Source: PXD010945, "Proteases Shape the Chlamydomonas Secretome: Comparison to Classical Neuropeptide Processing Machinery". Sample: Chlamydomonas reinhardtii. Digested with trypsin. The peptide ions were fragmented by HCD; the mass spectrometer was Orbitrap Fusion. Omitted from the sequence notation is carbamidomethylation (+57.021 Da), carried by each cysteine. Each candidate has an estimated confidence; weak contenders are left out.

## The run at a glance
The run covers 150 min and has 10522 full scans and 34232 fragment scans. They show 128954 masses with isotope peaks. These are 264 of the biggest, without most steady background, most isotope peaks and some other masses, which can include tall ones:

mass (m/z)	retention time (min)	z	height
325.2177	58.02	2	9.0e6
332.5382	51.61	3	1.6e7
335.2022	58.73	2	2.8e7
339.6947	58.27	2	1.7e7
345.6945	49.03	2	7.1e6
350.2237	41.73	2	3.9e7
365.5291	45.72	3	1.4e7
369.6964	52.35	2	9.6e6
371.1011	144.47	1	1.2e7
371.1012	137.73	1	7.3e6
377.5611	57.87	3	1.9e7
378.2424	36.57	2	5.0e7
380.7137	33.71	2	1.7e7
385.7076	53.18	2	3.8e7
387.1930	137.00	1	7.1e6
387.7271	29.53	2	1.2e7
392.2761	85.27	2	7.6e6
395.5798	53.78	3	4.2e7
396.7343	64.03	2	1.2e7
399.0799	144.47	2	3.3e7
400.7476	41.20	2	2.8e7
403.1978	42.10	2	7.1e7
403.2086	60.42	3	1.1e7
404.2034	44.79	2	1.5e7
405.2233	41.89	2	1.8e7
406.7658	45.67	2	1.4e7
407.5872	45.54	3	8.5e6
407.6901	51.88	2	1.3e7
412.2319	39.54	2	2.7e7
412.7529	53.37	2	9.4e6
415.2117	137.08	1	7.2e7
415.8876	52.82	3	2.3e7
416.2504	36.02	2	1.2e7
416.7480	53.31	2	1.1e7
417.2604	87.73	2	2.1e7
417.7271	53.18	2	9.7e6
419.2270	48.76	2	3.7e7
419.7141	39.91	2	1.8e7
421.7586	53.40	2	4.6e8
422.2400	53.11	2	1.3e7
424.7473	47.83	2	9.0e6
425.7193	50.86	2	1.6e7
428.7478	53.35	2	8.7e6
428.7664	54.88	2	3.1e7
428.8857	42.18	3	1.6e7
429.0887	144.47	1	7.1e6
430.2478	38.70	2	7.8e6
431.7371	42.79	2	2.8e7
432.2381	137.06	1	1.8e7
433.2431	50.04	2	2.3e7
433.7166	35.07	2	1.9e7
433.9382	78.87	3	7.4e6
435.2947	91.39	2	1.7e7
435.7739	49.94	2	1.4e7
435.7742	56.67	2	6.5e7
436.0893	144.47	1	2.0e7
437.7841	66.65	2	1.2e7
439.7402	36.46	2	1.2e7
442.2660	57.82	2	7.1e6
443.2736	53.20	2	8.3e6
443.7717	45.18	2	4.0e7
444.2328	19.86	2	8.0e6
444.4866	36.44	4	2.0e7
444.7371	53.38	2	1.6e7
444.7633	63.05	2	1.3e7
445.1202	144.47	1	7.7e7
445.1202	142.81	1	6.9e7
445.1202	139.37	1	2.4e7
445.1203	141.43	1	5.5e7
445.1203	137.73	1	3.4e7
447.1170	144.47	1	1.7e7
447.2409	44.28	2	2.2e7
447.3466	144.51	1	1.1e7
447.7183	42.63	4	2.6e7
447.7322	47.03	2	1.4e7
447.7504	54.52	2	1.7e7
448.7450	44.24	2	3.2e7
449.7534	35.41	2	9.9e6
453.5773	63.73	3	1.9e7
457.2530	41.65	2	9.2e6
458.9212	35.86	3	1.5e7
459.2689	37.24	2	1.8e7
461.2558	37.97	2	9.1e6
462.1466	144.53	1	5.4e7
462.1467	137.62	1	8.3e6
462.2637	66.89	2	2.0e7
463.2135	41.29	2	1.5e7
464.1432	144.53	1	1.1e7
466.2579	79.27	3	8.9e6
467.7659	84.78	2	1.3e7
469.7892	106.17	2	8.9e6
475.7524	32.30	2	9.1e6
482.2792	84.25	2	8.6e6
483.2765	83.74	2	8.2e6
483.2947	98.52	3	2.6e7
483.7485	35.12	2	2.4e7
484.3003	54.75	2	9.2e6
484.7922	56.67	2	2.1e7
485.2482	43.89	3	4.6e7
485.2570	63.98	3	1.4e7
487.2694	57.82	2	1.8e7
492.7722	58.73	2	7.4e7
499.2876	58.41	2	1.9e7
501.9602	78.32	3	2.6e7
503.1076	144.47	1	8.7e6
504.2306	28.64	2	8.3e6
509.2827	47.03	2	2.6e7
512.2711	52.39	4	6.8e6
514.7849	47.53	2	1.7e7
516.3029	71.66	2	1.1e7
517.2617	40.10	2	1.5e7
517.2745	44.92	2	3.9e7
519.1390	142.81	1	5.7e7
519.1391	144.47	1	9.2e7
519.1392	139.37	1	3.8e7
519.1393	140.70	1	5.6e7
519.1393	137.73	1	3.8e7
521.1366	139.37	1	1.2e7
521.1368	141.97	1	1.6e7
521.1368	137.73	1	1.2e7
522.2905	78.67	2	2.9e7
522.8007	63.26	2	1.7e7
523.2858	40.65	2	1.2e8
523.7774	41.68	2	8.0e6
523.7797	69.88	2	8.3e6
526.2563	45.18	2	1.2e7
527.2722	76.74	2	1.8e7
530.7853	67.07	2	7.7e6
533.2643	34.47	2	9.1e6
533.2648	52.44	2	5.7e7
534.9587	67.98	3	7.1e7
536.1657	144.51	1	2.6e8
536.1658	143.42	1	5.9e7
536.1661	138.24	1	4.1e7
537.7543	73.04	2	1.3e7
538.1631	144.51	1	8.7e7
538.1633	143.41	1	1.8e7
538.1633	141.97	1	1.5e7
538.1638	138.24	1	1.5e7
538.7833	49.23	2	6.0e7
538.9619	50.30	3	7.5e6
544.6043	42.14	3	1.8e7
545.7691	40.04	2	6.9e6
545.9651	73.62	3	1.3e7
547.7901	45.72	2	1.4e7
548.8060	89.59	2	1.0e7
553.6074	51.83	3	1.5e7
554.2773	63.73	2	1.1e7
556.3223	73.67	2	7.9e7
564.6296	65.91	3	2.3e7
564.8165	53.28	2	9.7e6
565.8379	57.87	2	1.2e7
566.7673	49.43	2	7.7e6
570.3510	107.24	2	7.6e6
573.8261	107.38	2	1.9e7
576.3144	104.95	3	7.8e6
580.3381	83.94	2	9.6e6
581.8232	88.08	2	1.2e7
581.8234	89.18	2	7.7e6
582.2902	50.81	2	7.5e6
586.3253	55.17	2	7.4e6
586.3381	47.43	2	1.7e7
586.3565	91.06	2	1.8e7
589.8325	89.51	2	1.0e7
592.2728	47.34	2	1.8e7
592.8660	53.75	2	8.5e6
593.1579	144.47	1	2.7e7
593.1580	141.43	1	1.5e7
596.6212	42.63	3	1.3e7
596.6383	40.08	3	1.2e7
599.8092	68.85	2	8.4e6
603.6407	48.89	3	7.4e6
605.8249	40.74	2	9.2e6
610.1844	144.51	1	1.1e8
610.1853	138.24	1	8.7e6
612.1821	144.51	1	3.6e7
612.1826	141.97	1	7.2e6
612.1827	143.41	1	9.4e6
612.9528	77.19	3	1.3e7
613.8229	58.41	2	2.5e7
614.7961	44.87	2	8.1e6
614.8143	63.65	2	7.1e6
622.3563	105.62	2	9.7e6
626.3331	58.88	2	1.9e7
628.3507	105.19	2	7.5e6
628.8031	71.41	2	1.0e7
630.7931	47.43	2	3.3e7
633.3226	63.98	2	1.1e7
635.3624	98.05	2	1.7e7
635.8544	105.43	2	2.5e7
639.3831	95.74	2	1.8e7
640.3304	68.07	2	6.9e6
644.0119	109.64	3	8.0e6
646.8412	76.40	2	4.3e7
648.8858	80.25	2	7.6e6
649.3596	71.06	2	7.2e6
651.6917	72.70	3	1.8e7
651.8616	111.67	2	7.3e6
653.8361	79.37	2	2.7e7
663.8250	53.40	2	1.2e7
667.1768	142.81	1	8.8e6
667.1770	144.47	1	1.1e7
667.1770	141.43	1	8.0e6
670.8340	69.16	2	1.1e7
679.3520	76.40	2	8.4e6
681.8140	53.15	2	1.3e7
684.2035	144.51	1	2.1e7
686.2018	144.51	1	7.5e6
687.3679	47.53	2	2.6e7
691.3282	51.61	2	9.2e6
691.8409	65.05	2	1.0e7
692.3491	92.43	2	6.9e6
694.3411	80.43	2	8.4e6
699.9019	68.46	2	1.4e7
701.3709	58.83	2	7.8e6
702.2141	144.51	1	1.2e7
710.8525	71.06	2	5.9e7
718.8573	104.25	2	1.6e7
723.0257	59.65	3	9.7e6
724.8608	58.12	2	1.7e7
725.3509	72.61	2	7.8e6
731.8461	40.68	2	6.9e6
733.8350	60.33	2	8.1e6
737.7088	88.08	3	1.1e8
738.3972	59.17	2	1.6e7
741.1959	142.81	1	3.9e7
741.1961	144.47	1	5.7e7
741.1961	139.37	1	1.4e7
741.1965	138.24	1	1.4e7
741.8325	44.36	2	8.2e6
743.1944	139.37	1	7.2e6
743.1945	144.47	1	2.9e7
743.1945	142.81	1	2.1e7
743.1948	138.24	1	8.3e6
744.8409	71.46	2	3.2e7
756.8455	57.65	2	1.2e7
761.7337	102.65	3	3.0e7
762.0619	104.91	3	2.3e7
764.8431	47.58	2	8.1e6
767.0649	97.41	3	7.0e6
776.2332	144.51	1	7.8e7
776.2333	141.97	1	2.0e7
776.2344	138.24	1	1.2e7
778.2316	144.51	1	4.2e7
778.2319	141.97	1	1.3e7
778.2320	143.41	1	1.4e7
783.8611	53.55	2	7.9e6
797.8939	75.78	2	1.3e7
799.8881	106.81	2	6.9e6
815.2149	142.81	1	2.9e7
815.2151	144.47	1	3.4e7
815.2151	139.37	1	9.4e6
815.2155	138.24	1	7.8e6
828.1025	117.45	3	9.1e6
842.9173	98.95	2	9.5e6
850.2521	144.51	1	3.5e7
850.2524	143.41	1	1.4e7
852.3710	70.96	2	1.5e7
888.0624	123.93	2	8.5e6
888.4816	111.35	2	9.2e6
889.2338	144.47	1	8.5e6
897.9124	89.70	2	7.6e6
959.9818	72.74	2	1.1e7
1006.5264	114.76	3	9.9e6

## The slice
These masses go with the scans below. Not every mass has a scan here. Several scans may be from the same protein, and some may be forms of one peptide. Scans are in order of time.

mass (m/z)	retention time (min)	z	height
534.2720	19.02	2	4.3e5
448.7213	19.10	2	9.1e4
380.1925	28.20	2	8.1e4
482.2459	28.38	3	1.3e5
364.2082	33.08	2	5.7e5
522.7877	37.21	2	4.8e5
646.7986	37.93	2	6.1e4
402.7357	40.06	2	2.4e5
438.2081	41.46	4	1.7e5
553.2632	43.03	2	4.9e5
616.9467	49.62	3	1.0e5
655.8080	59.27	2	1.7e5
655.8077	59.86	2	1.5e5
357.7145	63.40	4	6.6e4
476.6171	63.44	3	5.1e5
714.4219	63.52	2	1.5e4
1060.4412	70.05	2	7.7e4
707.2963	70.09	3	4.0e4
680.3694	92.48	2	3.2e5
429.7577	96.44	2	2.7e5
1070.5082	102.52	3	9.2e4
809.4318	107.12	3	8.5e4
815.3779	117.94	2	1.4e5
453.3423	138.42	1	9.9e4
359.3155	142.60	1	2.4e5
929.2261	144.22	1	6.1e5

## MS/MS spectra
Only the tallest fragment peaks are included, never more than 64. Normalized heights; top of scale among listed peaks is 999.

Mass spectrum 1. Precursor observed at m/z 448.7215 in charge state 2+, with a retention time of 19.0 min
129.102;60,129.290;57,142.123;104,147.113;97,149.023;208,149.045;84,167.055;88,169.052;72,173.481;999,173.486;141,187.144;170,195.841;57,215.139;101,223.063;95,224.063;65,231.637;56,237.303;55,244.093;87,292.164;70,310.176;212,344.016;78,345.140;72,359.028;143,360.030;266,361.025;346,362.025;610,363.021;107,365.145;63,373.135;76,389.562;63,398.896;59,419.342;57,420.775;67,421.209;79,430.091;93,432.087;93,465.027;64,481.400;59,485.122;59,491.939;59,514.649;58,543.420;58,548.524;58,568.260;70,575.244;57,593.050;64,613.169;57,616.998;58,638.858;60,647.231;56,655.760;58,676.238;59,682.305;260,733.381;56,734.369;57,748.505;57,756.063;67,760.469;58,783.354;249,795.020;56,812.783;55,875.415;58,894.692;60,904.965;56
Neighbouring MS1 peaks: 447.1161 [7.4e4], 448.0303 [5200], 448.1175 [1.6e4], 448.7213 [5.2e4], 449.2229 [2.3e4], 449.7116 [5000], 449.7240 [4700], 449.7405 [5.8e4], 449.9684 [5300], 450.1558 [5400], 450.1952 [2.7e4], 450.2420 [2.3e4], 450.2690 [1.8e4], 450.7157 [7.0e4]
Interpreted peaks: 147.113 -> y1+ +K, 310.176 -> y2+ +Y, 568.260 -> y4+ +EE, 682.305 -> y5+ +N, 783.354 -> y6+ +T, 215.139 -> b2+ +LT, 129.102 -> y1-H2O+, 292.164 -> y2-H2O+, 421.209 -> y3-H2O+, 187.144 -> a2+
Peptide call: LTNEEYK
Est. probability: 99%
Protein: Histone-binding protein RBBP4-like N-terminal domain-containing protein (CHLRE_12g523200v5, A8J5R1)

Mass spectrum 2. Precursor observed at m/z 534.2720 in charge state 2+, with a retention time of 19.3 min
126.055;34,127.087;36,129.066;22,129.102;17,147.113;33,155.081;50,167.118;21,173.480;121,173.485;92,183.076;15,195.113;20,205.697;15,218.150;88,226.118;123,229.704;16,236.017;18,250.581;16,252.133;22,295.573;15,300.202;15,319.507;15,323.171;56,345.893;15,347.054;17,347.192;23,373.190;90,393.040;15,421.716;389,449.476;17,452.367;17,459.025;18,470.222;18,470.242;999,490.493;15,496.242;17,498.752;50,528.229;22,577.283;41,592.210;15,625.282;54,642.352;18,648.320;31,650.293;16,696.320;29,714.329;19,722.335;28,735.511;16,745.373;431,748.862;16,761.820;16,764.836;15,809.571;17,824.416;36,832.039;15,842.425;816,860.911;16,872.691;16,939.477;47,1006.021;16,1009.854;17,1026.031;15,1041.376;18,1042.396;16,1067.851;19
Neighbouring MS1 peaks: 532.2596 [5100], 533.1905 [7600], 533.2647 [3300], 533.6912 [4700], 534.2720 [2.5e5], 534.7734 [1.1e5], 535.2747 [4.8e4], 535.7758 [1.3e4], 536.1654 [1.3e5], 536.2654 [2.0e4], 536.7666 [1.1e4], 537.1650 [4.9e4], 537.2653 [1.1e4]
Interpreted peaks: 147.113 -> y1+ +K, 218.150 -> y2+ +A, 347.192 -> y3+ +E, 577.283 -> y5+ +TE, 648.320 -> y6+ +A, 745.373 -> y7+ +P, 373.190 -> y7++, 842.425 -> y8+ +P, 421.716 -> y8++, 939.477 -> y9+ +P, 470.242 -> y9++, 498.752 -> y10++ +G, 129.066 -> b2+ +AG, 226.118 -> b3+ +P, 323.171 -> b4+ +P, 129.102 -> y1-H2O+, 824.416 -> y8-H2O+, 127.087 -> int. GP-CO, 155.081 -> int. GP, 167.118 -> int. PP-CO, 195.113 -> int. PP, 252.133 -> int. GPP, 496.242 -> int. PPATE, 528.229 -> int. PATEE, 625.282 -> int. PPATEE
Peptide call: AGPPPATEEAK
Est. probability: 99%
Protein: Uncharacterized protein (CHLRE_14g623000v5, A0A2K3CY49)

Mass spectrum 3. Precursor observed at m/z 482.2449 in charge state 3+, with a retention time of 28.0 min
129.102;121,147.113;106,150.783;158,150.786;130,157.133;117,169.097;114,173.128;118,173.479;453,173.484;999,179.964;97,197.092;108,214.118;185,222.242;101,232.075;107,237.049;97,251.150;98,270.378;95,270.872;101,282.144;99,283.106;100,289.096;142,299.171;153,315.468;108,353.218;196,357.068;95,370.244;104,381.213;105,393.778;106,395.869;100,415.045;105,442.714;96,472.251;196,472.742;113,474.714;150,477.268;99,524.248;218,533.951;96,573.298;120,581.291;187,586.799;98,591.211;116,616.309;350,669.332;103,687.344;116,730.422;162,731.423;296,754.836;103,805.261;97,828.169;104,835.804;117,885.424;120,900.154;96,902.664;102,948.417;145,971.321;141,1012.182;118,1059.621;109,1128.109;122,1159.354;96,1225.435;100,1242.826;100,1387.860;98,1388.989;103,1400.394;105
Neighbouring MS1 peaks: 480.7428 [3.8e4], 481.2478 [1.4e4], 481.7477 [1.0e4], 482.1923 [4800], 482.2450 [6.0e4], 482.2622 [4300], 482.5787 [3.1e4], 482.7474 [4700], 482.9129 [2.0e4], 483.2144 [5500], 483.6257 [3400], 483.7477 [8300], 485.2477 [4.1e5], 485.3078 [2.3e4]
Interpreted peaks: 147.113 -> y1+ +K, 472.251 -> y4+ +SHT, 573.298 -> y5+ +T, 687.344 -> y6+ +N, 948.417 -> y8+ +NM(+15.99), 474.714 -> y8++, 524.248 -> y9++ +V, 616.309 -> y11++ +AL, 214.118 -> b2+ +VN, 129.102 -> y1-H2O+, 669.332 -> y6-H2O+, 442.714 -> y8-CH4SO++, 197.092 -> b2-NH3+, 381.213 -> b4-NH3+, 299.171 -> int. NAL
Peptide call: VNALVNM(+15.99)NTSHTK
Est. probability: 99%
Protein: Clathrin light chain (CHLRE_03g155650v5, A8J7K1)

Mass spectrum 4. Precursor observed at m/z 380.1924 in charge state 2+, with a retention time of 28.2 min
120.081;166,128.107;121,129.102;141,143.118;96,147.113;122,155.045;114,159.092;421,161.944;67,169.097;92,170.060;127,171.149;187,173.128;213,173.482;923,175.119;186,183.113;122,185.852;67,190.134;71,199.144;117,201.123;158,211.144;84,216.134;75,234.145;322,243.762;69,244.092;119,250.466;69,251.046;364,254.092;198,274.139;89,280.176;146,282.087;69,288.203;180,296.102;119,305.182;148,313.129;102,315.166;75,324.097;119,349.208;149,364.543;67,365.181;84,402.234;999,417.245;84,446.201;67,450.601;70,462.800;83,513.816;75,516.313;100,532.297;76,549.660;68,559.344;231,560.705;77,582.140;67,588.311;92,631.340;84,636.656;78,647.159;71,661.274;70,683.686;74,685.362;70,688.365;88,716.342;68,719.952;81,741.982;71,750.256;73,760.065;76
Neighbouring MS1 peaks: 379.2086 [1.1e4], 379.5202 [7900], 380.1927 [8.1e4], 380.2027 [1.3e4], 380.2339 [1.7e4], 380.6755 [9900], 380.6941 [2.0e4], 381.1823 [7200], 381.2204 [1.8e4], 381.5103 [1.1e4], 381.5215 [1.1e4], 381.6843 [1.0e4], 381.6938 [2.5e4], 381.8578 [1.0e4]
Interpreted peaks: 147.113 -> y1+ +K, 234.145 -> y2+ +S, 305.182 -> y3+ +A, 402.234 -> y4+ +P, 588.311 -> y5+ +W, 129.102 -> y1-H2O+, 216.134 -> y2-H2O+, 155.045 -> b2-NH3+, 159.092 -> W immonium
Peptide call: NGWPASK
Est. probability: 99%
Protein: Uncharacterized protein (CHLRE_14g623000v5, A0A2K3CY49)

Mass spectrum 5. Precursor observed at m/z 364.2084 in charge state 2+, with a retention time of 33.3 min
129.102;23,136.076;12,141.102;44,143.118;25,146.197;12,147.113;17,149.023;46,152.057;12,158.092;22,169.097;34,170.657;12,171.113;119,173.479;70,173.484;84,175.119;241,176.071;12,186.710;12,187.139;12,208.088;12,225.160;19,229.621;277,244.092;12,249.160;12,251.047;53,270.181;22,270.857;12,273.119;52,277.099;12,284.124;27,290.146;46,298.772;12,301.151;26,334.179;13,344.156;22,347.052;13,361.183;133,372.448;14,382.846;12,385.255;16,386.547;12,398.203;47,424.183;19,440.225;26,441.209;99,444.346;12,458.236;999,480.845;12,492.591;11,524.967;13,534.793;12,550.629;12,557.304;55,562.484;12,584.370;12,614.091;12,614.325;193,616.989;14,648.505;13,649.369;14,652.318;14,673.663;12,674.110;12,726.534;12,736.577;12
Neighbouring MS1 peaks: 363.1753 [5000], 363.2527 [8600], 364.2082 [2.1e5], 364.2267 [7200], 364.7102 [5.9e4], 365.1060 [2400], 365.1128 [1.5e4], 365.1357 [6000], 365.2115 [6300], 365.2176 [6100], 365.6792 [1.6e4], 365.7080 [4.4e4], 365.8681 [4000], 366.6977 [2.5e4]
Interpreted peaks: 175.119 -> y1+ +R, 290.146 -> y2+ +D, 361.183 -> y3+ +A, 458.236 -> y4+ +P, 229.621 -> y4++, 557.304 -> y5+ +V, 614.325 -> y6+ +G, 171.113 -> b2+ +LG, 270.181 -> b3+ +V, 158.092 -> y1-NH3+, 273.119 -> y2-NH3+, 344.156 -> y3-NH3+, 440.225 -> y4-H2O+, 441.209 -> y4-NH3+, 143.118 -> a2+, 141.102 -> int. PA-CO, 169.097 -> int. PA, 284.124 -> int. PAD
Peptide call: LGVPADR
Est. probability: 99%
Protein: Uncharacterized protein (CHLRE_14g623000v5, A0A2K3CY49)

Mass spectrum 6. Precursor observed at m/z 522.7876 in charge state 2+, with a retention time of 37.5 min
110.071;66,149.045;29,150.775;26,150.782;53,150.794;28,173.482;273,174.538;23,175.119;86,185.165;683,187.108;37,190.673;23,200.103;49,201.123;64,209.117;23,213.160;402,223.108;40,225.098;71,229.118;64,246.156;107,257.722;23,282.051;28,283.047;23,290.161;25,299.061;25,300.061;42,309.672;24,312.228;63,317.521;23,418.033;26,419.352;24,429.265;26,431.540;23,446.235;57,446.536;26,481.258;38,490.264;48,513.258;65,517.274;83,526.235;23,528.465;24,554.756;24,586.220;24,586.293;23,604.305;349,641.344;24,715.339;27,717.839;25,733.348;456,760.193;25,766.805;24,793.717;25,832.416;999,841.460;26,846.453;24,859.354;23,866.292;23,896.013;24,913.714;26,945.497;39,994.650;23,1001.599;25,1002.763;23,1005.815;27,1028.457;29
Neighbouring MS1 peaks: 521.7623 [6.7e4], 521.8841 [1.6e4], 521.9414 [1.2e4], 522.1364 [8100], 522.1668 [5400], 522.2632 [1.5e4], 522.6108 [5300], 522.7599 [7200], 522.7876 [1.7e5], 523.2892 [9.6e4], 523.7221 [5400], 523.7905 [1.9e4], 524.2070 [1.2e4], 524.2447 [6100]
Interpreted peaks: 175.119 -> y1+ +R, 246.156 -> y2+ +A, 446.235 -> y4+ +AE, 517.274 -> y5+ +A, 604.305 -> y6+ +S, 733.348 -> y7+ +E, 832.416 -> y8+ +V, 945.497 -> y9+ +I, 213.160 -> b2+ +VI, 312.228 -> b3+ +V, 586.293 -> y6-H2O+, 715.339 -> y7-H2O+, 185.165 -> a2+, 201.123 -> int. VE-CO, 229.118 -> int. VE
Peptide call: VIVESAAEAR
Est. probability: 99%
Protein: Uncharacterized protein (CHLRE_14g623000v5, A0A2K3CY49)

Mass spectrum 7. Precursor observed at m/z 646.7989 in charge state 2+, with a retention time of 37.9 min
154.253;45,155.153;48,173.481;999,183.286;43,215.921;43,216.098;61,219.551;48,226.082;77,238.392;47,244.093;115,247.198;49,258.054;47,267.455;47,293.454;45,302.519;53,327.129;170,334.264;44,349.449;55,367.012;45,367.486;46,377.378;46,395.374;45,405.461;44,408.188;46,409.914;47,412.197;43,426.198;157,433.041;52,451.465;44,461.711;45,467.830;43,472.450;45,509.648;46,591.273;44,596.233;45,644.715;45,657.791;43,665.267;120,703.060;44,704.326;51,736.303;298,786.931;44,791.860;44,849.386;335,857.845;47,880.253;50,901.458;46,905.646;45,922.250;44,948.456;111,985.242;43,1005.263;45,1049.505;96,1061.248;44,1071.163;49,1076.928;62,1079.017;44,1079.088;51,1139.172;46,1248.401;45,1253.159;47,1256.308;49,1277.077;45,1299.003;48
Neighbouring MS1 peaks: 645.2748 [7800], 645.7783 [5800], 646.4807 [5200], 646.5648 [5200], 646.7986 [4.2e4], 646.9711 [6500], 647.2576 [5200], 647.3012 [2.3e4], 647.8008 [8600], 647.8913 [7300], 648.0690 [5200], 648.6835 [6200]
Interpreted peaks: 665.267 -> y6+, 736.303 -> y7+ +A, 849.386 -> y8+ +L, 948.456 -> y9+ +V, 1049.505 -> y10+ +T, 244.093 -> b2+ +NE, 226.082 -> b2-H2O+, 327.129 -> b3-H2O+, 426.198 -> b4-H2O+, 216.098 -> a2+
Peptide call: NETVLASCGADR
Est. probability: 90%
Protein: Histone-binding protein RBBP4-like N-terminal domain-containing protein (CHLRE_12g523200v5, A8J5R1)

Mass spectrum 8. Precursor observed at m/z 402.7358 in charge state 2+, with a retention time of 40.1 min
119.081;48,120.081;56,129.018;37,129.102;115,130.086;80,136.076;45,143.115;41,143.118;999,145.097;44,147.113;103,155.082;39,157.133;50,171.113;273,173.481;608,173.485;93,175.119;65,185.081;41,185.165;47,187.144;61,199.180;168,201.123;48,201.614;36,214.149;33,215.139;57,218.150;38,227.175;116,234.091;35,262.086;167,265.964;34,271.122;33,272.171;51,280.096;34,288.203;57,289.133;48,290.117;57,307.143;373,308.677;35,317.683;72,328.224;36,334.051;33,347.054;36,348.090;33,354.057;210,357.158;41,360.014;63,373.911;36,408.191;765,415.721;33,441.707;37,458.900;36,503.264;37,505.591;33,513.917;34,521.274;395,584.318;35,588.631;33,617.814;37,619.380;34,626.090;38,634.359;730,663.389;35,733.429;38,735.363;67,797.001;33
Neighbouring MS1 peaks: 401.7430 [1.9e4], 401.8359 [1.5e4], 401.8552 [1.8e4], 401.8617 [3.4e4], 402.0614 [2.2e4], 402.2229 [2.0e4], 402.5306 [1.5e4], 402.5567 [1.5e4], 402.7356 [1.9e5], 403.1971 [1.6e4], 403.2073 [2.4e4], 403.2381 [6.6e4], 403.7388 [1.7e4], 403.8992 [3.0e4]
Interpreted peaks: 147.113 -> y1+ +K, 307.143 -> y2+ +C, 408.191 -> y3+ +T, 521.274 -> y4+ +I, 634.359 -> y5+ +L, 317.683 -> y5++, 733.429 -> y6+ +V, 171.113 -> b2+ +AV, 129.102 -> y1-H2O+, 130.086 -> y1-NH3+, 289.133 -> y2-H2O+, 290.117 -> y2-NH3+, 503.264 -> y4-H2O+, 308.677 -> y5-H2O++, 143.118 -> a2+, 187.144 -> int. IT-CO, 199.180 -> int. LI-CO, 215.139 -> int. IT, 227.175 -> int. LI, 234.091 -> int. TC-CO, 262.086 -> int. TC, 328.224 -> int. LIT
Peptide call: AVLITCK
Est. probability: 99%
Protein: Clathrin light chain (CHLRE_03g155650v5, A8J7K1)

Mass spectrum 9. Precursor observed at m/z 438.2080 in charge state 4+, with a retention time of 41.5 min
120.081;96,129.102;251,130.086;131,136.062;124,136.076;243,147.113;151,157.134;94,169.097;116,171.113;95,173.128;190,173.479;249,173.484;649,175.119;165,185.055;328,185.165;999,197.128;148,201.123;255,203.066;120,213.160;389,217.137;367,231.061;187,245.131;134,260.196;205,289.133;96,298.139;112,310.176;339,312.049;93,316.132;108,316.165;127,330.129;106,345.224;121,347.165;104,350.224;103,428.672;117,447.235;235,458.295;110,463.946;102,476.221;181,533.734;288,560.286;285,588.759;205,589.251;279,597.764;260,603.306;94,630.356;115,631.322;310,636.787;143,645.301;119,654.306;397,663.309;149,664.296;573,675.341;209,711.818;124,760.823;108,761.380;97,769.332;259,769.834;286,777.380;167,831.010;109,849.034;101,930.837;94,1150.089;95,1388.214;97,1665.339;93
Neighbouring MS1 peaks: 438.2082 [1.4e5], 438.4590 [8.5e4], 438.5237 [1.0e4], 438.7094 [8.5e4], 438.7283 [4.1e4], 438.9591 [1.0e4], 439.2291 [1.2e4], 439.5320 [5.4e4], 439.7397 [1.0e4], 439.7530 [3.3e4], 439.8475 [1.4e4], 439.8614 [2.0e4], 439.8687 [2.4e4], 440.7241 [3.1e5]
Interpreted peaks: 147.113 -> y1+ +K, 310.176 -> y2+ +Y, 447.235 -> y3+ +H, 663.309 -> y5+ +TD, 476.221 -> y7++ +CK, 533.734 -> y8++ +D, 597.764 -> y9++ +Q, 654.306 -> y10++ +L, 711.818 -> y11++ +D, 769.332 -> y12++ +D, 213.160 -> b2+ +LV, 129.102 -> y1-H2O+, 130.086 -> y1-NH3+, 645.301 -> y5-H2O+, 588.759 -> y9-H2O++, 589.251 -> y9-NH3++, 760.823 -> y12-NH3++, 185.165 -> a2+, 330.129 -> int. VDD, 136.076 -> Y immonium, 769.834 -> y12++ isotope
Peptide call: LVDDLQDCKTDHYK
Est. probability: 99%
Protein: Uncharacterized protein (CHLRE_14g623000v5, A0A2K3CY49)

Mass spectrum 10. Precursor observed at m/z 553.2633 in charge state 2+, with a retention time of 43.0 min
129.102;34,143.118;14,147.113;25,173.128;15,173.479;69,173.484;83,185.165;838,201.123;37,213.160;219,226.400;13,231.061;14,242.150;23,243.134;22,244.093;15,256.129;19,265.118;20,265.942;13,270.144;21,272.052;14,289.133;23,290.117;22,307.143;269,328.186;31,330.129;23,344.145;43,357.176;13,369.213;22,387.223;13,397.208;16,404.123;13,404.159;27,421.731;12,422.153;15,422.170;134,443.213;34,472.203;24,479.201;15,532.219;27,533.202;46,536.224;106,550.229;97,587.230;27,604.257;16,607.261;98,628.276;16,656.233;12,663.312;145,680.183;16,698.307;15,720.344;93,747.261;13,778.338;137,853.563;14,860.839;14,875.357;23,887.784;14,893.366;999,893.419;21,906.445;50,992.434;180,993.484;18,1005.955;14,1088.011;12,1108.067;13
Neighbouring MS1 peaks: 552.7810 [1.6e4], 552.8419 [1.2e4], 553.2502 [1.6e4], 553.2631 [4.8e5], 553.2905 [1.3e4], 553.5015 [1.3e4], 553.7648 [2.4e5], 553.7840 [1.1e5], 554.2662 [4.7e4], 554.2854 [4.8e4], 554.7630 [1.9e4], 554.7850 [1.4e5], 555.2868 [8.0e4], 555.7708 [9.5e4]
Interpreted peaks: 147.113 -> y1+ +K, 307.143 -> y2+ +C, 422.170 -> y3+ +D, 550.229 -> y4+ +Q, 663.312 -> y5+ +L, 778.338 -> y6+ +D, 893.366 -> y7+ +D, 992.434 -> y8+ +V, 213.160 -> b2+ +LV, 328.186 -> b3+ +D, 443.213 -> b4+ +D, 129.102 -> y1-H2O+, 289.133 -> y2-H2O+, 290.117 -> y2-NH3+, 404.159 -> y3-H2O+, 532.219 -> y4-H2O+, 533.202 -> y4-NH3+, 875.357 -> y7-H2O+, 185.165 -> a2+, 231.061 -> int. DD, 242.150 -> int. LQ, 244.093 -> int. QD, 330.129 -> int. VDD, 344.145 -> int. DDL, 357.176 -> int. DLQ, 404.123 -> int. QDC, 472.203 -> int. DDLQ
Peptide call: LVDDLQDCK
Est. probability: 99%
Protein: Uncharacterized protein (CHLRE_14g623000v5, A0A2K3CY49)
Likely interfering peptide: ISSVLAGGSCR (2+, m/z 553.79): 201.123 -> b2+, 387.223 -> b4+, 479.201 -> y4+, 536.224 -> y5+, 607.261 -> y6+, 720.344 -> y7+, 906.445 -> y9+

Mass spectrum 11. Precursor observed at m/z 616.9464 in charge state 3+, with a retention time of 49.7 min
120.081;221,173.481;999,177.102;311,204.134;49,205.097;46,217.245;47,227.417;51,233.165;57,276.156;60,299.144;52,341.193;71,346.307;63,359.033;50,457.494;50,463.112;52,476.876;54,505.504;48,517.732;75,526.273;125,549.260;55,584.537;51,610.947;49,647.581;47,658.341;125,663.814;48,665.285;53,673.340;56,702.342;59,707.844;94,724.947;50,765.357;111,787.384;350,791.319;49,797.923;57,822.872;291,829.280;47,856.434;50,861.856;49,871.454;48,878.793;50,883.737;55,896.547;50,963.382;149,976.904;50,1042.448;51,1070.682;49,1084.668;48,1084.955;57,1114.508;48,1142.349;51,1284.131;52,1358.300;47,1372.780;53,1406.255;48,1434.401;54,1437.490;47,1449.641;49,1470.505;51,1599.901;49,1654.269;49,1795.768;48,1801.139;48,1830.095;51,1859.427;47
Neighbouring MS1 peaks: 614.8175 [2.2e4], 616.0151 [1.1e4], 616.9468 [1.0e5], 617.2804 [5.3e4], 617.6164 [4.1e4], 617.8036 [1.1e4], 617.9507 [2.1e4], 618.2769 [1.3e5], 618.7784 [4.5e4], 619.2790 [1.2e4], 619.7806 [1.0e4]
Interpreted peaks: 204.134 -> y2+ +GK, 341.193 -> y3+ +H, 526.273 -> y6+ +GGA, 673.340 -> y7+ +F, 787.384 -> y9+ +GG, 707.844 -> y14++, 765.357 -> y15++ +D, 822.872 -> y16++ +D, 205.097 -> b2+ +GF, 963.382 -> b8+, 177.102 -> a2+, 610.947 -> p-H2O+++, 120.081 -> F immonium
Peptide call: GFDDERNEVGGFGGAHGK
Est. probability: 99%
Protein: Histone-binding protein RBBP4-like N-terminal domain-containing protein (CHLRE_12g523200v5, A8J5R1)

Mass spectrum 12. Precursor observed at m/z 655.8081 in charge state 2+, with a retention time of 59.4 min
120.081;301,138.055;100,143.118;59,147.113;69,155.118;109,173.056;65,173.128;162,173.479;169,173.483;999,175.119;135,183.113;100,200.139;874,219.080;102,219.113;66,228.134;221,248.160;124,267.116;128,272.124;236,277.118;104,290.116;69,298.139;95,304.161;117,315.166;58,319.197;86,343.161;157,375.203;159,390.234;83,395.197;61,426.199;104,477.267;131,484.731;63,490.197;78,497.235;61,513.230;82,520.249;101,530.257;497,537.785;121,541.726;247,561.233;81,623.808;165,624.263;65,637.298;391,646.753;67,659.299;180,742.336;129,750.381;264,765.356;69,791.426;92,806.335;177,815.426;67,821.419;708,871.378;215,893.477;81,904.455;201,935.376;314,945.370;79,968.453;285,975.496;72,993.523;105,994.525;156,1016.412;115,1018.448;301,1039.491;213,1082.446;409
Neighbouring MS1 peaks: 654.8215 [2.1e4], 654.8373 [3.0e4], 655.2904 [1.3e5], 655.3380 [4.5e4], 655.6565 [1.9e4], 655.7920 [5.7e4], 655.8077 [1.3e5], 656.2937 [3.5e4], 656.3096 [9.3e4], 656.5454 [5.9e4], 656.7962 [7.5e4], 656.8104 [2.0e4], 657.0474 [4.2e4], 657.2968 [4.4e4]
Interpreted peaks: 147.113 -> y1+ +K, 248.160 -> y2+ +T, 319.197 -> y3+ +A, 390.234 -> y4+ +A, 477.267 -> y5+ +S, 637.298 -> y6+ +C, 750.381 -> y7+ +I, 821.419 -> y8+ +A, 968.453 -> y9+ +M(+15.99), 484.731 -> y9++, 1039.491 -> y10+ +A, 520.249 -> y10++, 173.056 -> b2+ +GD, 272.124 -> b3+ +V, 343.161 -> b4+ +A, 490.197 -> b5+ +M(+15.99), 561.233 -> b6+ +A, 904.455 -> y9-CH4SO+, 975.496 -> y10-CH4SO+, 426.199 -> b5-CH4SO+, 497.235 -> b6-CH4SO+, 315.166 -> a4+, 623.808 -> p-CH4SO++, 290.116 -> int. AM(+15.99)A
Peptide call: GDVAM(+15.99)AICSAATK
Est. probability: 99%
Protein: Uncharacterized protein (CHLRE_14g623000v5, A0A2K3CY49)
Likely interfering peptide: NLFEM(+15.99)EPEER (2+, m/z 655.29): 175.119 -> y1+, 228.134 -> b2+, 304.161 -> y2+, 375.203 -> b3+, 530.257 -> y4+, 659.299 -> y5+, 806.335 -> y6+, 935.376 -> y7+, 1082.446 -> y8+

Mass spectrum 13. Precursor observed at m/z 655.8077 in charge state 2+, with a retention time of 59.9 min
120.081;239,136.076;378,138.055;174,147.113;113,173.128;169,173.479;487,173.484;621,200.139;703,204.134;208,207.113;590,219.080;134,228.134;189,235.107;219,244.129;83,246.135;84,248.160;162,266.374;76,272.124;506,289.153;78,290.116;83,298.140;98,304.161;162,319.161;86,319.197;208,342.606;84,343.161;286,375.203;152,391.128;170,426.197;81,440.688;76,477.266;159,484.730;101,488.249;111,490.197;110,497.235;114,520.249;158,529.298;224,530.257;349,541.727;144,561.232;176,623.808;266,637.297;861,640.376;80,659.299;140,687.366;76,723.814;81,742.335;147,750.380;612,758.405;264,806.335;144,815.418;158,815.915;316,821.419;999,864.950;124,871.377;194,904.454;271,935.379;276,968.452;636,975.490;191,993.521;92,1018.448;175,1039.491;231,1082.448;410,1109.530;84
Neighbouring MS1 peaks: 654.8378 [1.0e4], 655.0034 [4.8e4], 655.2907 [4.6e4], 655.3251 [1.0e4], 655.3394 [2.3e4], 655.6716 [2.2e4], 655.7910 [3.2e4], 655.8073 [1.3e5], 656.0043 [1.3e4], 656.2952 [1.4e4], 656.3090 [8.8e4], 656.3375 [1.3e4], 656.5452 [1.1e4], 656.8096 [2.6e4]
Same precursor as scan 12. The peaks in common include that scan's y5+, y6+, y7+, y8+, y9+, y9++, y10+ and y10++.
Interpreted peaks: 147.113 -> y1+ +K, 248.160 -> y2+ +T, 319.197 -> y3+ +A, 477.266 -> y5+ +SA, 637.297 -> y6+ +C, 750.380 -> y7+ +I, 821.419 -> y8+ +A, 968.452 -> y9+ +M(+15.99), 484.730 -> y9++, 1039.491 -> y10+ +A, 520.249 -> y10++, 272.124 -> b3+ +GDV, 343.161 -> b4+ +A, 490.197 -> b5+ +M(+15.99), 561.232 -> b6+ +A, 904.454 -> y9-CH4SO+, 975.490 -> y10-CH4SO+, 488.249 -> y10-CH4SO++, 426.197 -> b5-CH4SO+, 497.235 -> b6-CH4SO+, 244.129 -> a3+, 623.808 -> p-CH4SO++, 290.116 -> int. AM(+15.99)A
Peptide call: GDVAM(+15.99)AICSAATK
Est. probability: 99%
Protein: Uncharacterized protein (CHLRE_14g623000v5, A0A2K3CY49)
Likely interfering peptide: NLFEM(+15.99)EPEER (2+, m/z 655.29): 228.134 -> b2+, 304.161 -> y2+, 375.203 -> b3+, 530.257 -> y4+, 659.299 -> y5+, 806.335 -> y6+, 935.379 -> y7+, 1082.448 -> y8+

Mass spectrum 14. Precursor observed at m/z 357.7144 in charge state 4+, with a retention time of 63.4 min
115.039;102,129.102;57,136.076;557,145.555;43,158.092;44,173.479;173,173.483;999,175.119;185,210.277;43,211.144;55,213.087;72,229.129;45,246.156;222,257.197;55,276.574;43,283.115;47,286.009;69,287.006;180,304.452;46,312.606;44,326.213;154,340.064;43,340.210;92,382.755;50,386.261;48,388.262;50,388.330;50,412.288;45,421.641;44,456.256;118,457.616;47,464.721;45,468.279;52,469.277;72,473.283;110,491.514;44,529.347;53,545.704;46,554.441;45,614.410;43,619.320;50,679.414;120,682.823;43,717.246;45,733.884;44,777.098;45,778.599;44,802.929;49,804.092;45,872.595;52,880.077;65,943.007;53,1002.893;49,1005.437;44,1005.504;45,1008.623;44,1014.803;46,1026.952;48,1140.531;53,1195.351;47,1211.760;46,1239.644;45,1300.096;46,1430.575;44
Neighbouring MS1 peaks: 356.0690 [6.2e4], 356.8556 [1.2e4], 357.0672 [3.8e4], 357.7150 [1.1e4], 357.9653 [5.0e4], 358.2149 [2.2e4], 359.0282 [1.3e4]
Interpreted peaks: 175.119 -> y1+ +R, 246.156 -> y2+ +A, 473.283 -> y4+ +NL, 257.197 -> b2+ +KK, 129.102 -> b2++, 469.277 -> b4+ +PD, 679.414 -> b6+ +PL, 340.210 -> b6++, 158.092 -> y1-NH3+, 229.129 -> y2-NH3+, 456.256 -> y4-NH3+, 619.320 -> y5-NH3+, 136.076 -> Y immonium
Peptide call: KKPDPLIYNLAR
Est. probability: 99%
Protein: Uncharacterized protein (CHLRE_14g623000v5, A0A2K3CY49)

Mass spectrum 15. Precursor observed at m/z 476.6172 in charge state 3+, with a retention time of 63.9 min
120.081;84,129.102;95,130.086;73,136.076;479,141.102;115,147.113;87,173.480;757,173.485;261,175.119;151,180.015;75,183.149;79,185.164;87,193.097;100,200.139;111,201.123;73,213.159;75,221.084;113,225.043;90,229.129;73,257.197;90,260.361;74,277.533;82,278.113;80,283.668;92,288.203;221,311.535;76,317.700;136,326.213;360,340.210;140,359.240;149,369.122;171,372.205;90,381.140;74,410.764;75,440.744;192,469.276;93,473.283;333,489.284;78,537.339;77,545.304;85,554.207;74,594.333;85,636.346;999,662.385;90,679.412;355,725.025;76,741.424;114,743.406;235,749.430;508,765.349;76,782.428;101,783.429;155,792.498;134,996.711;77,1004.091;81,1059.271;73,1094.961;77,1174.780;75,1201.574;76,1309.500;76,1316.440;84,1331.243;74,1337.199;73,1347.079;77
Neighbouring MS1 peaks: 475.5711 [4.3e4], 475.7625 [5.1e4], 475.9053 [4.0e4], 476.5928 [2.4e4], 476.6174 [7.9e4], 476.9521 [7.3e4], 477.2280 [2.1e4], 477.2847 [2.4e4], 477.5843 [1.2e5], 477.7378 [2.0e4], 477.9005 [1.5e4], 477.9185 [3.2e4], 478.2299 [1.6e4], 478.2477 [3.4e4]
The same neutral mass as scan 14, at another charge. Shared peaks include scan 14's b2+, b2++, b4+, b6+, b6++, y1+ and y4+.
Interpreted peaks: 175.119 -> y1+ +R, 359.240 -> y3+ +LA, 473.283 -> y4+ +N, 636.346 -> y5+ +Y, 749.430 -> y6+ +I, 257.197 -> b2+ +KK, 129.102 -> b2++, 469.276 -> b4+ +PD, 283.668 -> b5++ +P, 679.412 -> b6+ +L, 340.210 -> b6++, 792.498 -> b7+ +I, 229.129 -> y2-NH3+, 662.385 -> b6-NH3+, 136.076 -> Y immonium
Peptide call: KKPDPLIYNLAR
Est. probability: 99%
Protein: Uncharacterized protein (CHLRE_14g623000v5, A0A2K3CY49)

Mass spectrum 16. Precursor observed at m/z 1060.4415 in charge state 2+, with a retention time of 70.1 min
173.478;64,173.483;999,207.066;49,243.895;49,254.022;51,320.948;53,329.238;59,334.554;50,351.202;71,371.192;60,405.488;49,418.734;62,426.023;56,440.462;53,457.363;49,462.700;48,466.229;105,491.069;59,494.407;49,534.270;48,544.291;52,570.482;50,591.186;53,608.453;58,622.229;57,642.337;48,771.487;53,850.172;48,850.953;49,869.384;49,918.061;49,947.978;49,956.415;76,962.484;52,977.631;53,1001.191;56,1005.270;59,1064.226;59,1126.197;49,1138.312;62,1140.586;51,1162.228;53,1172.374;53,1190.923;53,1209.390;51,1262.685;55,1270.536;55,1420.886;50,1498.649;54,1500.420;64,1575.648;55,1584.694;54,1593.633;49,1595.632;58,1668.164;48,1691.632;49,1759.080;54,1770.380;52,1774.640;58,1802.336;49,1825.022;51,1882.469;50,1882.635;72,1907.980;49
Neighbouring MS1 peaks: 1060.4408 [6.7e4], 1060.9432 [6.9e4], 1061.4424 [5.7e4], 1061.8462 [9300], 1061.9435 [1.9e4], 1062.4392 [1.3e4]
Interpreted peaks: 351.202 -> y3+ +FGK, 466.229 -> y4+ +D, 869.384 -> y8+, 956.415 -> y9+ +S, 1270.536 -> y13+, 1498.649 -> y15+ +LD, 622.229 -> b5+
Peptide call: LSCTCLDGADASTCAADFGK
Est. probability: 90%
Protein: Hydroxyproline-rich glycoprotein (CHLRE_02g089500v5, A0A2K3E166)

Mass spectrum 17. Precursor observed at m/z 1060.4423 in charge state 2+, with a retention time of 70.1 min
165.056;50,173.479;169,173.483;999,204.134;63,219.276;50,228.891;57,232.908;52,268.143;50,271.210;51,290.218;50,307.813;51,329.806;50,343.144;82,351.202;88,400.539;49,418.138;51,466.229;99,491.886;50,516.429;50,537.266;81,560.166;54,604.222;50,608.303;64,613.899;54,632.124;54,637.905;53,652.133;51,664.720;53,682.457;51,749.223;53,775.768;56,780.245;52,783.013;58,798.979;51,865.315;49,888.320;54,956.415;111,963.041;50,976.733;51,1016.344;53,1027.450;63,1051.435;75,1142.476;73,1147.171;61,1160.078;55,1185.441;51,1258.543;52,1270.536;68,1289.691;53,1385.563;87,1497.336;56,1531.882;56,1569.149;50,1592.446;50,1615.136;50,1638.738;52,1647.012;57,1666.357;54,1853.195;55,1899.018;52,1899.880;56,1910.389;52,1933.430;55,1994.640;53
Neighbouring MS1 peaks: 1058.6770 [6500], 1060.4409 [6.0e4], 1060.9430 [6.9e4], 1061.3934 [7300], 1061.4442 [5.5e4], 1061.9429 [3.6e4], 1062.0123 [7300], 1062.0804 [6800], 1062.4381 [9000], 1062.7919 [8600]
Same precursor as scan 16 and at about the same time. Recurring here: that scan's y3+, y4+, y9+ and y13+.
Interpreted peaks: 204.134 -> y2+ +GK, 351.202 -> y3+ +F, 466.229 -> y4+ +D, 537.266 -> y5+ +A, 608.303 -> y6+ +A, 956.415 -> y9+ +STC, 1027.450 -> y10+ +A, 1142.476 -> y11+ +D, 1270.536 -> y13+ +GA, 1385.563 -> y14+ +D, 343.144 -> b3-H2O+, 604.222 -> b5-H2O+, 1051.435 -> p-H2O++, 418.138 -> int. CAAD
Peptide call: LSCTCLDGADASTCAADFGK
Est. probability: 99%
Protein: Hydroxyproline-rich glycoprotein (CHLRE_02g089500v5, A0A2K3E166)

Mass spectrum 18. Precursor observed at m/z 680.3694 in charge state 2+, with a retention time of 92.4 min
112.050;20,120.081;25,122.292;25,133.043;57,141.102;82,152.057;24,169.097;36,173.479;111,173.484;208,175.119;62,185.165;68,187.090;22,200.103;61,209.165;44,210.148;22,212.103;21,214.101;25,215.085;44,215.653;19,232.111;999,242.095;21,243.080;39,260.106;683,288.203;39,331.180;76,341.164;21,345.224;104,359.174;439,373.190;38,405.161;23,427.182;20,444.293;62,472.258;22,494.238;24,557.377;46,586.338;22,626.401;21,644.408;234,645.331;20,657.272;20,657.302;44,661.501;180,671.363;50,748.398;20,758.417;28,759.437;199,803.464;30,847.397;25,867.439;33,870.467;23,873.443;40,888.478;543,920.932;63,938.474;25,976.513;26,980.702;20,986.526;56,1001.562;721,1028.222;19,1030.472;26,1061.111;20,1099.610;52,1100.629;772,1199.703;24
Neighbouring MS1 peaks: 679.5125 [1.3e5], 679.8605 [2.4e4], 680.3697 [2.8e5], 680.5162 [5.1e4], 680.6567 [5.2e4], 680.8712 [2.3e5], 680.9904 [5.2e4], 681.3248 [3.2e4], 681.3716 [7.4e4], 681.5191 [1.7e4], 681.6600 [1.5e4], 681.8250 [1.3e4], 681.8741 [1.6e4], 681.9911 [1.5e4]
Interpreted peaks: 175.119 -> y1+ +R, 288.203 -> y2+ +L, 345.224 -> y3+ +G, 444.293 -> y4+ +V, 557.377 -> y5+ +L, 644.408 -> y6+ +S, 759.437 -> y7+ +D, 888.478 -> y8+ +E, 1001.562 -> y9+ +I, 1100.629 -> y10+ +V, 1199.703 -> y11+ +V, 260.106 -> b2+ +CV, 359.174 -> b3+ +V, 472.258 -> b4+ +I, 626.401 -> y6-H2O+, 870.467 -> y8-H2O+, 242.095 -> b2-H2O+, 341.164 -> b3-H2O+, 133.043 -> a1+, 232.111 -> a2+, 331.180 -> a3+, 671.363 -> p-H2O++
Peptide call: CVVIEDSLVGLR
Est. probability: 99%
Protein: Uncharacterized protein (CHLRE_14g623000v5, A0A2K3CY49)
Likely interfering peptide: AQFSFYDKDAPIYTMSR (3+, m/z 680.66): 200.103 -> b2+, 494.238 -> y4+, 657.302 -> y5+, 867.439 -> y7+, 938.474 -> y8+

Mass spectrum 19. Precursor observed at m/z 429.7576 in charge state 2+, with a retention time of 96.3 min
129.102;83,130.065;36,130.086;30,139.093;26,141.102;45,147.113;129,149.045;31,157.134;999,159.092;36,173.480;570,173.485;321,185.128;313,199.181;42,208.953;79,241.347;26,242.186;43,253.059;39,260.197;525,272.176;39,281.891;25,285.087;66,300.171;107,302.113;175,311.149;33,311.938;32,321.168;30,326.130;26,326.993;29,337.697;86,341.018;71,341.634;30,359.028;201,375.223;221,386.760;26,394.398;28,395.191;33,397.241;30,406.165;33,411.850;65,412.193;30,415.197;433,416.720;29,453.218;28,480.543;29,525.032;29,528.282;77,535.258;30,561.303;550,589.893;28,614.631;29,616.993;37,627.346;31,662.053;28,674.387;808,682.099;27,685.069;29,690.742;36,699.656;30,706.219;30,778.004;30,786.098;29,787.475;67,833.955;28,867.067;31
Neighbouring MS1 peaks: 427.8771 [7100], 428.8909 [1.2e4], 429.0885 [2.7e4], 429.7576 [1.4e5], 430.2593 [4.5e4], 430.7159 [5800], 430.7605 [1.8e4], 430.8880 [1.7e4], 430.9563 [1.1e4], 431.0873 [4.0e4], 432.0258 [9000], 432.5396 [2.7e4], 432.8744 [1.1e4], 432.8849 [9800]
Interpreted peaks: 147.113 -> y1+ +K, 260.197 -> y2+ +L, 375.223 -> y3+ +D, 561.303 -> y4+ +W, 674.387 -> y5+ +L, 337.697 -> y5++, 787.475 -> y6+ +L, 185.128 -> b2+ +AL, 129.102 -> y1-H2O+, 130.086 -> y1-NH3+, 242.186 -> y2-H2O+, 157.134 -> a2+, 272.176 -> int. LW-CO, 300.171 -> int. LW, 302.113 -> int. WD, 415.197 -> int. LWD, 528.282 -> int. LLWD, 159.092 -> W immonium
Peptide call: ALLWDLK
Est. probability: 99%
Protein: Hydroxyproline-rich glycoprotein (CHLRE_02g089500v5, A0A2K3E166)

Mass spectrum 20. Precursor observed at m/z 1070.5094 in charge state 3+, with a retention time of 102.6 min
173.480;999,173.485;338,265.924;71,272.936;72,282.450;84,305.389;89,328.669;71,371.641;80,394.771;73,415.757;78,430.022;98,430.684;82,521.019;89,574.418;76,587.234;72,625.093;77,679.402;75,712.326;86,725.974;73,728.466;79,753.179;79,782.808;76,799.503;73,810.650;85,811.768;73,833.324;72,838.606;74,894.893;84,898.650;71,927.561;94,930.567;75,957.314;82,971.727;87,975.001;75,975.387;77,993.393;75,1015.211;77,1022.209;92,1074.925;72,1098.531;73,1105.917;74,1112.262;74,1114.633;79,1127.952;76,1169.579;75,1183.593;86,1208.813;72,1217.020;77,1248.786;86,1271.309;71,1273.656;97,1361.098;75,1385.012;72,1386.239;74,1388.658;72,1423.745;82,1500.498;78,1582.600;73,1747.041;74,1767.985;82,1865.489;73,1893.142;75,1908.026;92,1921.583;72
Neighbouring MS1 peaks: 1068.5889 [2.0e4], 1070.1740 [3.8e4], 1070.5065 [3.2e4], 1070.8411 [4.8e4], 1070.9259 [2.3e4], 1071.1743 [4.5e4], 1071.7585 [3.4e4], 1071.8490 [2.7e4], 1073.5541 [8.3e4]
Interpreted peaks: 728.466 -> y7+, 799.503 -> y8+ +A, 927.561 -> y10+ +GA, 1273.656 -> y13+ +CGE, 894.893 -> b18++
Peptide call: GAGM(+15.99)HCIITPTTSTASADFCGEGAAAVVQALK isolated at M+1
Est. probability: 60%
Protein: Uncharacterized protein (CHLRE_14g623000v5, A0A2K3CY49), if the peptide is right

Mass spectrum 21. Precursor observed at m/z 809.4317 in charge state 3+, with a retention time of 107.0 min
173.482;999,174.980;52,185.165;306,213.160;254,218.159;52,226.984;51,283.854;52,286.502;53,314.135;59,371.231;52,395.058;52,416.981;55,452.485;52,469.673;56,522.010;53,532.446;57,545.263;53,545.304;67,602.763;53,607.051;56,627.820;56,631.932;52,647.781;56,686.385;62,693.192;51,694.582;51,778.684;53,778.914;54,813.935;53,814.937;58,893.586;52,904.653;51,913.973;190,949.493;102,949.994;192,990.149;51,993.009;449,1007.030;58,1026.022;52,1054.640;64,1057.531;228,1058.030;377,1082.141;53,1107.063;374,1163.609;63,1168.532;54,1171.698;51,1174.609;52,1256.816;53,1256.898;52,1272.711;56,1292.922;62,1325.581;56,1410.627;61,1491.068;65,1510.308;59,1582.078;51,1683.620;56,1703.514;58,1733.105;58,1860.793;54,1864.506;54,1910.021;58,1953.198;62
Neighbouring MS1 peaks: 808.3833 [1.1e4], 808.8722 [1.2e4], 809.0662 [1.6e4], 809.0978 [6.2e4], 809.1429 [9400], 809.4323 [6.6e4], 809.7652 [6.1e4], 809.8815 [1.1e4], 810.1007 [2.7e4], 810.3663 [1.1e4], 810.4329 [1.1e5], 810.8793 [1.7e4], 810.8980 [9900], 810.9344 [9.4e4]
Interpreted peaks: 545.304 -> y5+, 813.935 -> y15++, 913.973 -> y17++ +AE, 949.493 -> y18++ +A, 993.009 -> y19++ +S, 1057.531 -> y20++ +E, 1107.063 -> y21++ +V, 1163.609 -> y22++ +I, 213.160 -> b2+ +VI, 185.165 -> a2+, 949.994 -> y18++ isotope, 1058.030 -> y20++ isotope
Peptide call: VIVESAAEARPGVLELMDEGLAR isolated at M+1
Est. probability: 90%
Protein: Uncharacterized protein (CHLRE_14g623000v5, A0A2K3CY49)

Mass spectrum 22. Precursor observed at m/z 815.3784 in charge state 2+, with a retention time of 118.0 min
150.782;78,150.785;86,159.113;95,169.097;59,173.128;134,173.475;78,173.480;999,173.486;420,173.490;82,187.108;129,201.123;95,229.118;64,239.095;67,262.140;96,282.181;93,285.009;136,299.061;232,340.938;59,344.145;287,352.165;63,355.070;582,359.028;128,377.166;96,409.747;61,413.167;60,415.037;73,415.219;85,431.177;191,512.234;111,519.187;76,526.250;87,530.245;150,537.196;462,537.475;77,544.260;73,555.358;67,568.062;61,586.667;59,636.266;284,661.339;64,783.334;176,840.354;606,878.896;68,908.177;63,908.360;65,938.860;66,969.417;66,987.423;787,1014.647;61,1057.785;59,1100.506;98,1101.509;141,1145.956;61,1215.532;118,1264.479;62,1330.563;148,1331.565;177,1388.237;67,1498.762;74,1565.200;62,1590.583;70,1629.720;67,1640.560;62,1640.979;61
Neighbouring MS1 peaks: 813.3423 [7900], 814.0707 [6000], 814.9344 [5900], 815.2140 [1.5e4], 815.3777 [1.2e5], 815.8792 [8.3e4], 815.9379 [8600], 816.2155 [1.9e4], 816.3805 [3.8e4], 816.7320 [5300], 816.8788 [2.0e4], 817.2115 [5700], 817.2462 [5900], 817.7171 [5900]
Interpreted peaks: 262.140 -> y2+ +DK, 377.166 -> y3+ +D, 537.196 -> y4+ +C, 636.266 -> y5+ +V, 783.334 -> y6+ +F, 840.354 -> y7+ +G, 987.423 -> y8+ +F, 1100.506 -> y9+ +I, 1215.532 -> y10+ +D, 1330.563 -> y11+ +D, 187.108 -> b2+ +VS, 415.219 -> b4+ +ID, 530.245 -> b5+ +D, 519.187 -> y4-H2O+, 969.417 -> y8-H2O+, 169.097 -> b2-H2O+, 282.181 -> b3-H2O+, 512.234 -> b5-H2O+, 159.113 -> a2+, 344.145 -> int. IDD, 352.165 -> int. FGF, 431.177 -> int. SIDD, 1331.565 -> y11+ isotope
Peptide call: VSIDDIFGFVCDDK
Est. probability: 99%
Protein: Uncharacterized protein (CHLRE_14g623000v5, A0A2K3CY49)

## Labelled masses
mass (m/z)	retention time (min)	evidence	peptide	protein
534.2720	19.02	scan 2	AGPPPATEEAK	Uncharacterized protein (A0A2K3CY49)
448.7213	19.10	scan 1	LTNEEYK	Histone-binding protein RBBP4-like N-terminal domain-containing protein (A8J5R1)
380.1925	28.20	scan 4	NGWPASK	Uncharacterized protein (A0A2K3CY49)
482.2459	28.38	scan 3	VNALVNM(+15.99)NTSHTK	Clathrin light chain (A8J7K1)
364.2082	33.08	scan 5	LGVPADR	Uncharacterized protein (A0A2K3CY49)
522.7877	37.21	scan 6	VIVESAAEAR	Uncharacterized protein (A0A2K3CY49)
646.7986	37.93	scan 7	NETVLASCGADR	Histone-binding protein RBBP4-like N-terminal domain-containing protein (A8J5R1)
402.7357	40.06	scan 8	AVLITCK	Clathrin light chain (A8J7K1)
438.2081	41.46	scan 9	LVDDLQDCKTDHYK	Uncharacterized protein (A0A2K3CY49)
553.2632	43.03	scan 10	LVDDLQDCK	Uncharacterized protein (A0A2K3CY49)
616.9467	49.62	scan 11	GFDDERNEVGGFGGAHGK	Histone-binding protein RBBP4-like N-terminal domain-containing protein (A8J5R1)
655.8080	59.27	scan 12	GDVAM(+15.99)AICSAATK	Uncharacterized protein (A0A2K3CY49)
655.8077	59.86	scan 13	GDVAM(+15.99)AICSAATK	Uncharacterized protein (A0A2K3CY49)
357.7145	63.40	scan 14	KKPDPLIYNLAR	Uncharacterized protein (A0A2K3CY49)
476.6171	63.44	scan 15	KKPDPLIYNLAR	Uncharacterized protein (A0A2K3CY49)
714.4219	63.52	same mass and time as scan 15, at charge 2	KKPDPLIYNLAR	Uncharacterized protein (A0A2K3CY49)
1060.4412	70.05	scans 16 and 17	LSCTCLDGADASTCAADFGK	Hydroxyproline-rich glycoprotein (A0A2K3E166)
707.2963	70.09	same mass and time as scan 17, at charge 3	LSCTCLDGADASTCAADFGK	Hydroxyproline-rich glycoprotein (A0A2K3E166)
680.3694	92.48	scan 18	CVVIEDSLVGLR	Uncharacterized protein (A0A2K3CY49)
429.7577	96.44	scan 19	ALLWDLK	Hydroxyproline-rich glycoprotein (A0A2K3E166)
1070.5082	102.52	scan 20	GAGM(+15.99)HCIITPTTSTASADFCGEGAAAVVQALK isolated at M+1 (uncertain)	Uncharacterized protein (A0A2K3CY49), if the peptide is right
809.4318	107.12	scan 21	VIVESAAEARPGVLELMDEGLAR isolated at M+1	Uncharacterized protein (A0A2K3CY49)
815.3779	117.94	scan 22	VSIDDIFGFVCDDK	Uncharacterized protein (A0A2K3CY49)
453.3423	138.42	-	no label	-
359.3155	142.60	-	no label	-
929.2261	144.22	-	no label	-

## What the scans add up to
- Scans 1, 7 and 11: 3 peptides of Histone-binding protein RBBP4-like N-terminal domain-containing protein (CHLRE_12g523200v5, A8J5R1). These scans cover residues 16-22, 98-115 and 330-341 of its 418 residues.
- Scans 2, 4, 5, 6, 9, 10, 12, 13, 14, 15, 18, 21 and 22: 11 peptides of Uncharacterized protein (CHLRE_14g623000v5, A0A2K3CY49). These scans cover residues 125-142, 145-194, 225-236, 239-257 and 298-311 of its 336 residues. Scan 20 may belong here too.
- Scans 3 and 8: 2 peptides of Clathrin light chain (CHLRE_03g155650v5, A8J7K1). These scans cover residues 193-205 and 212-218 of its 228 residues.
- Scans 16, 17 and 19: 2 peptides of Hydroxyproline-rich glycoprotein (CHLRE_02g089500v5, A0A2K3E166). These scans cover residues 54-60 and 81-100 of its 430 residues.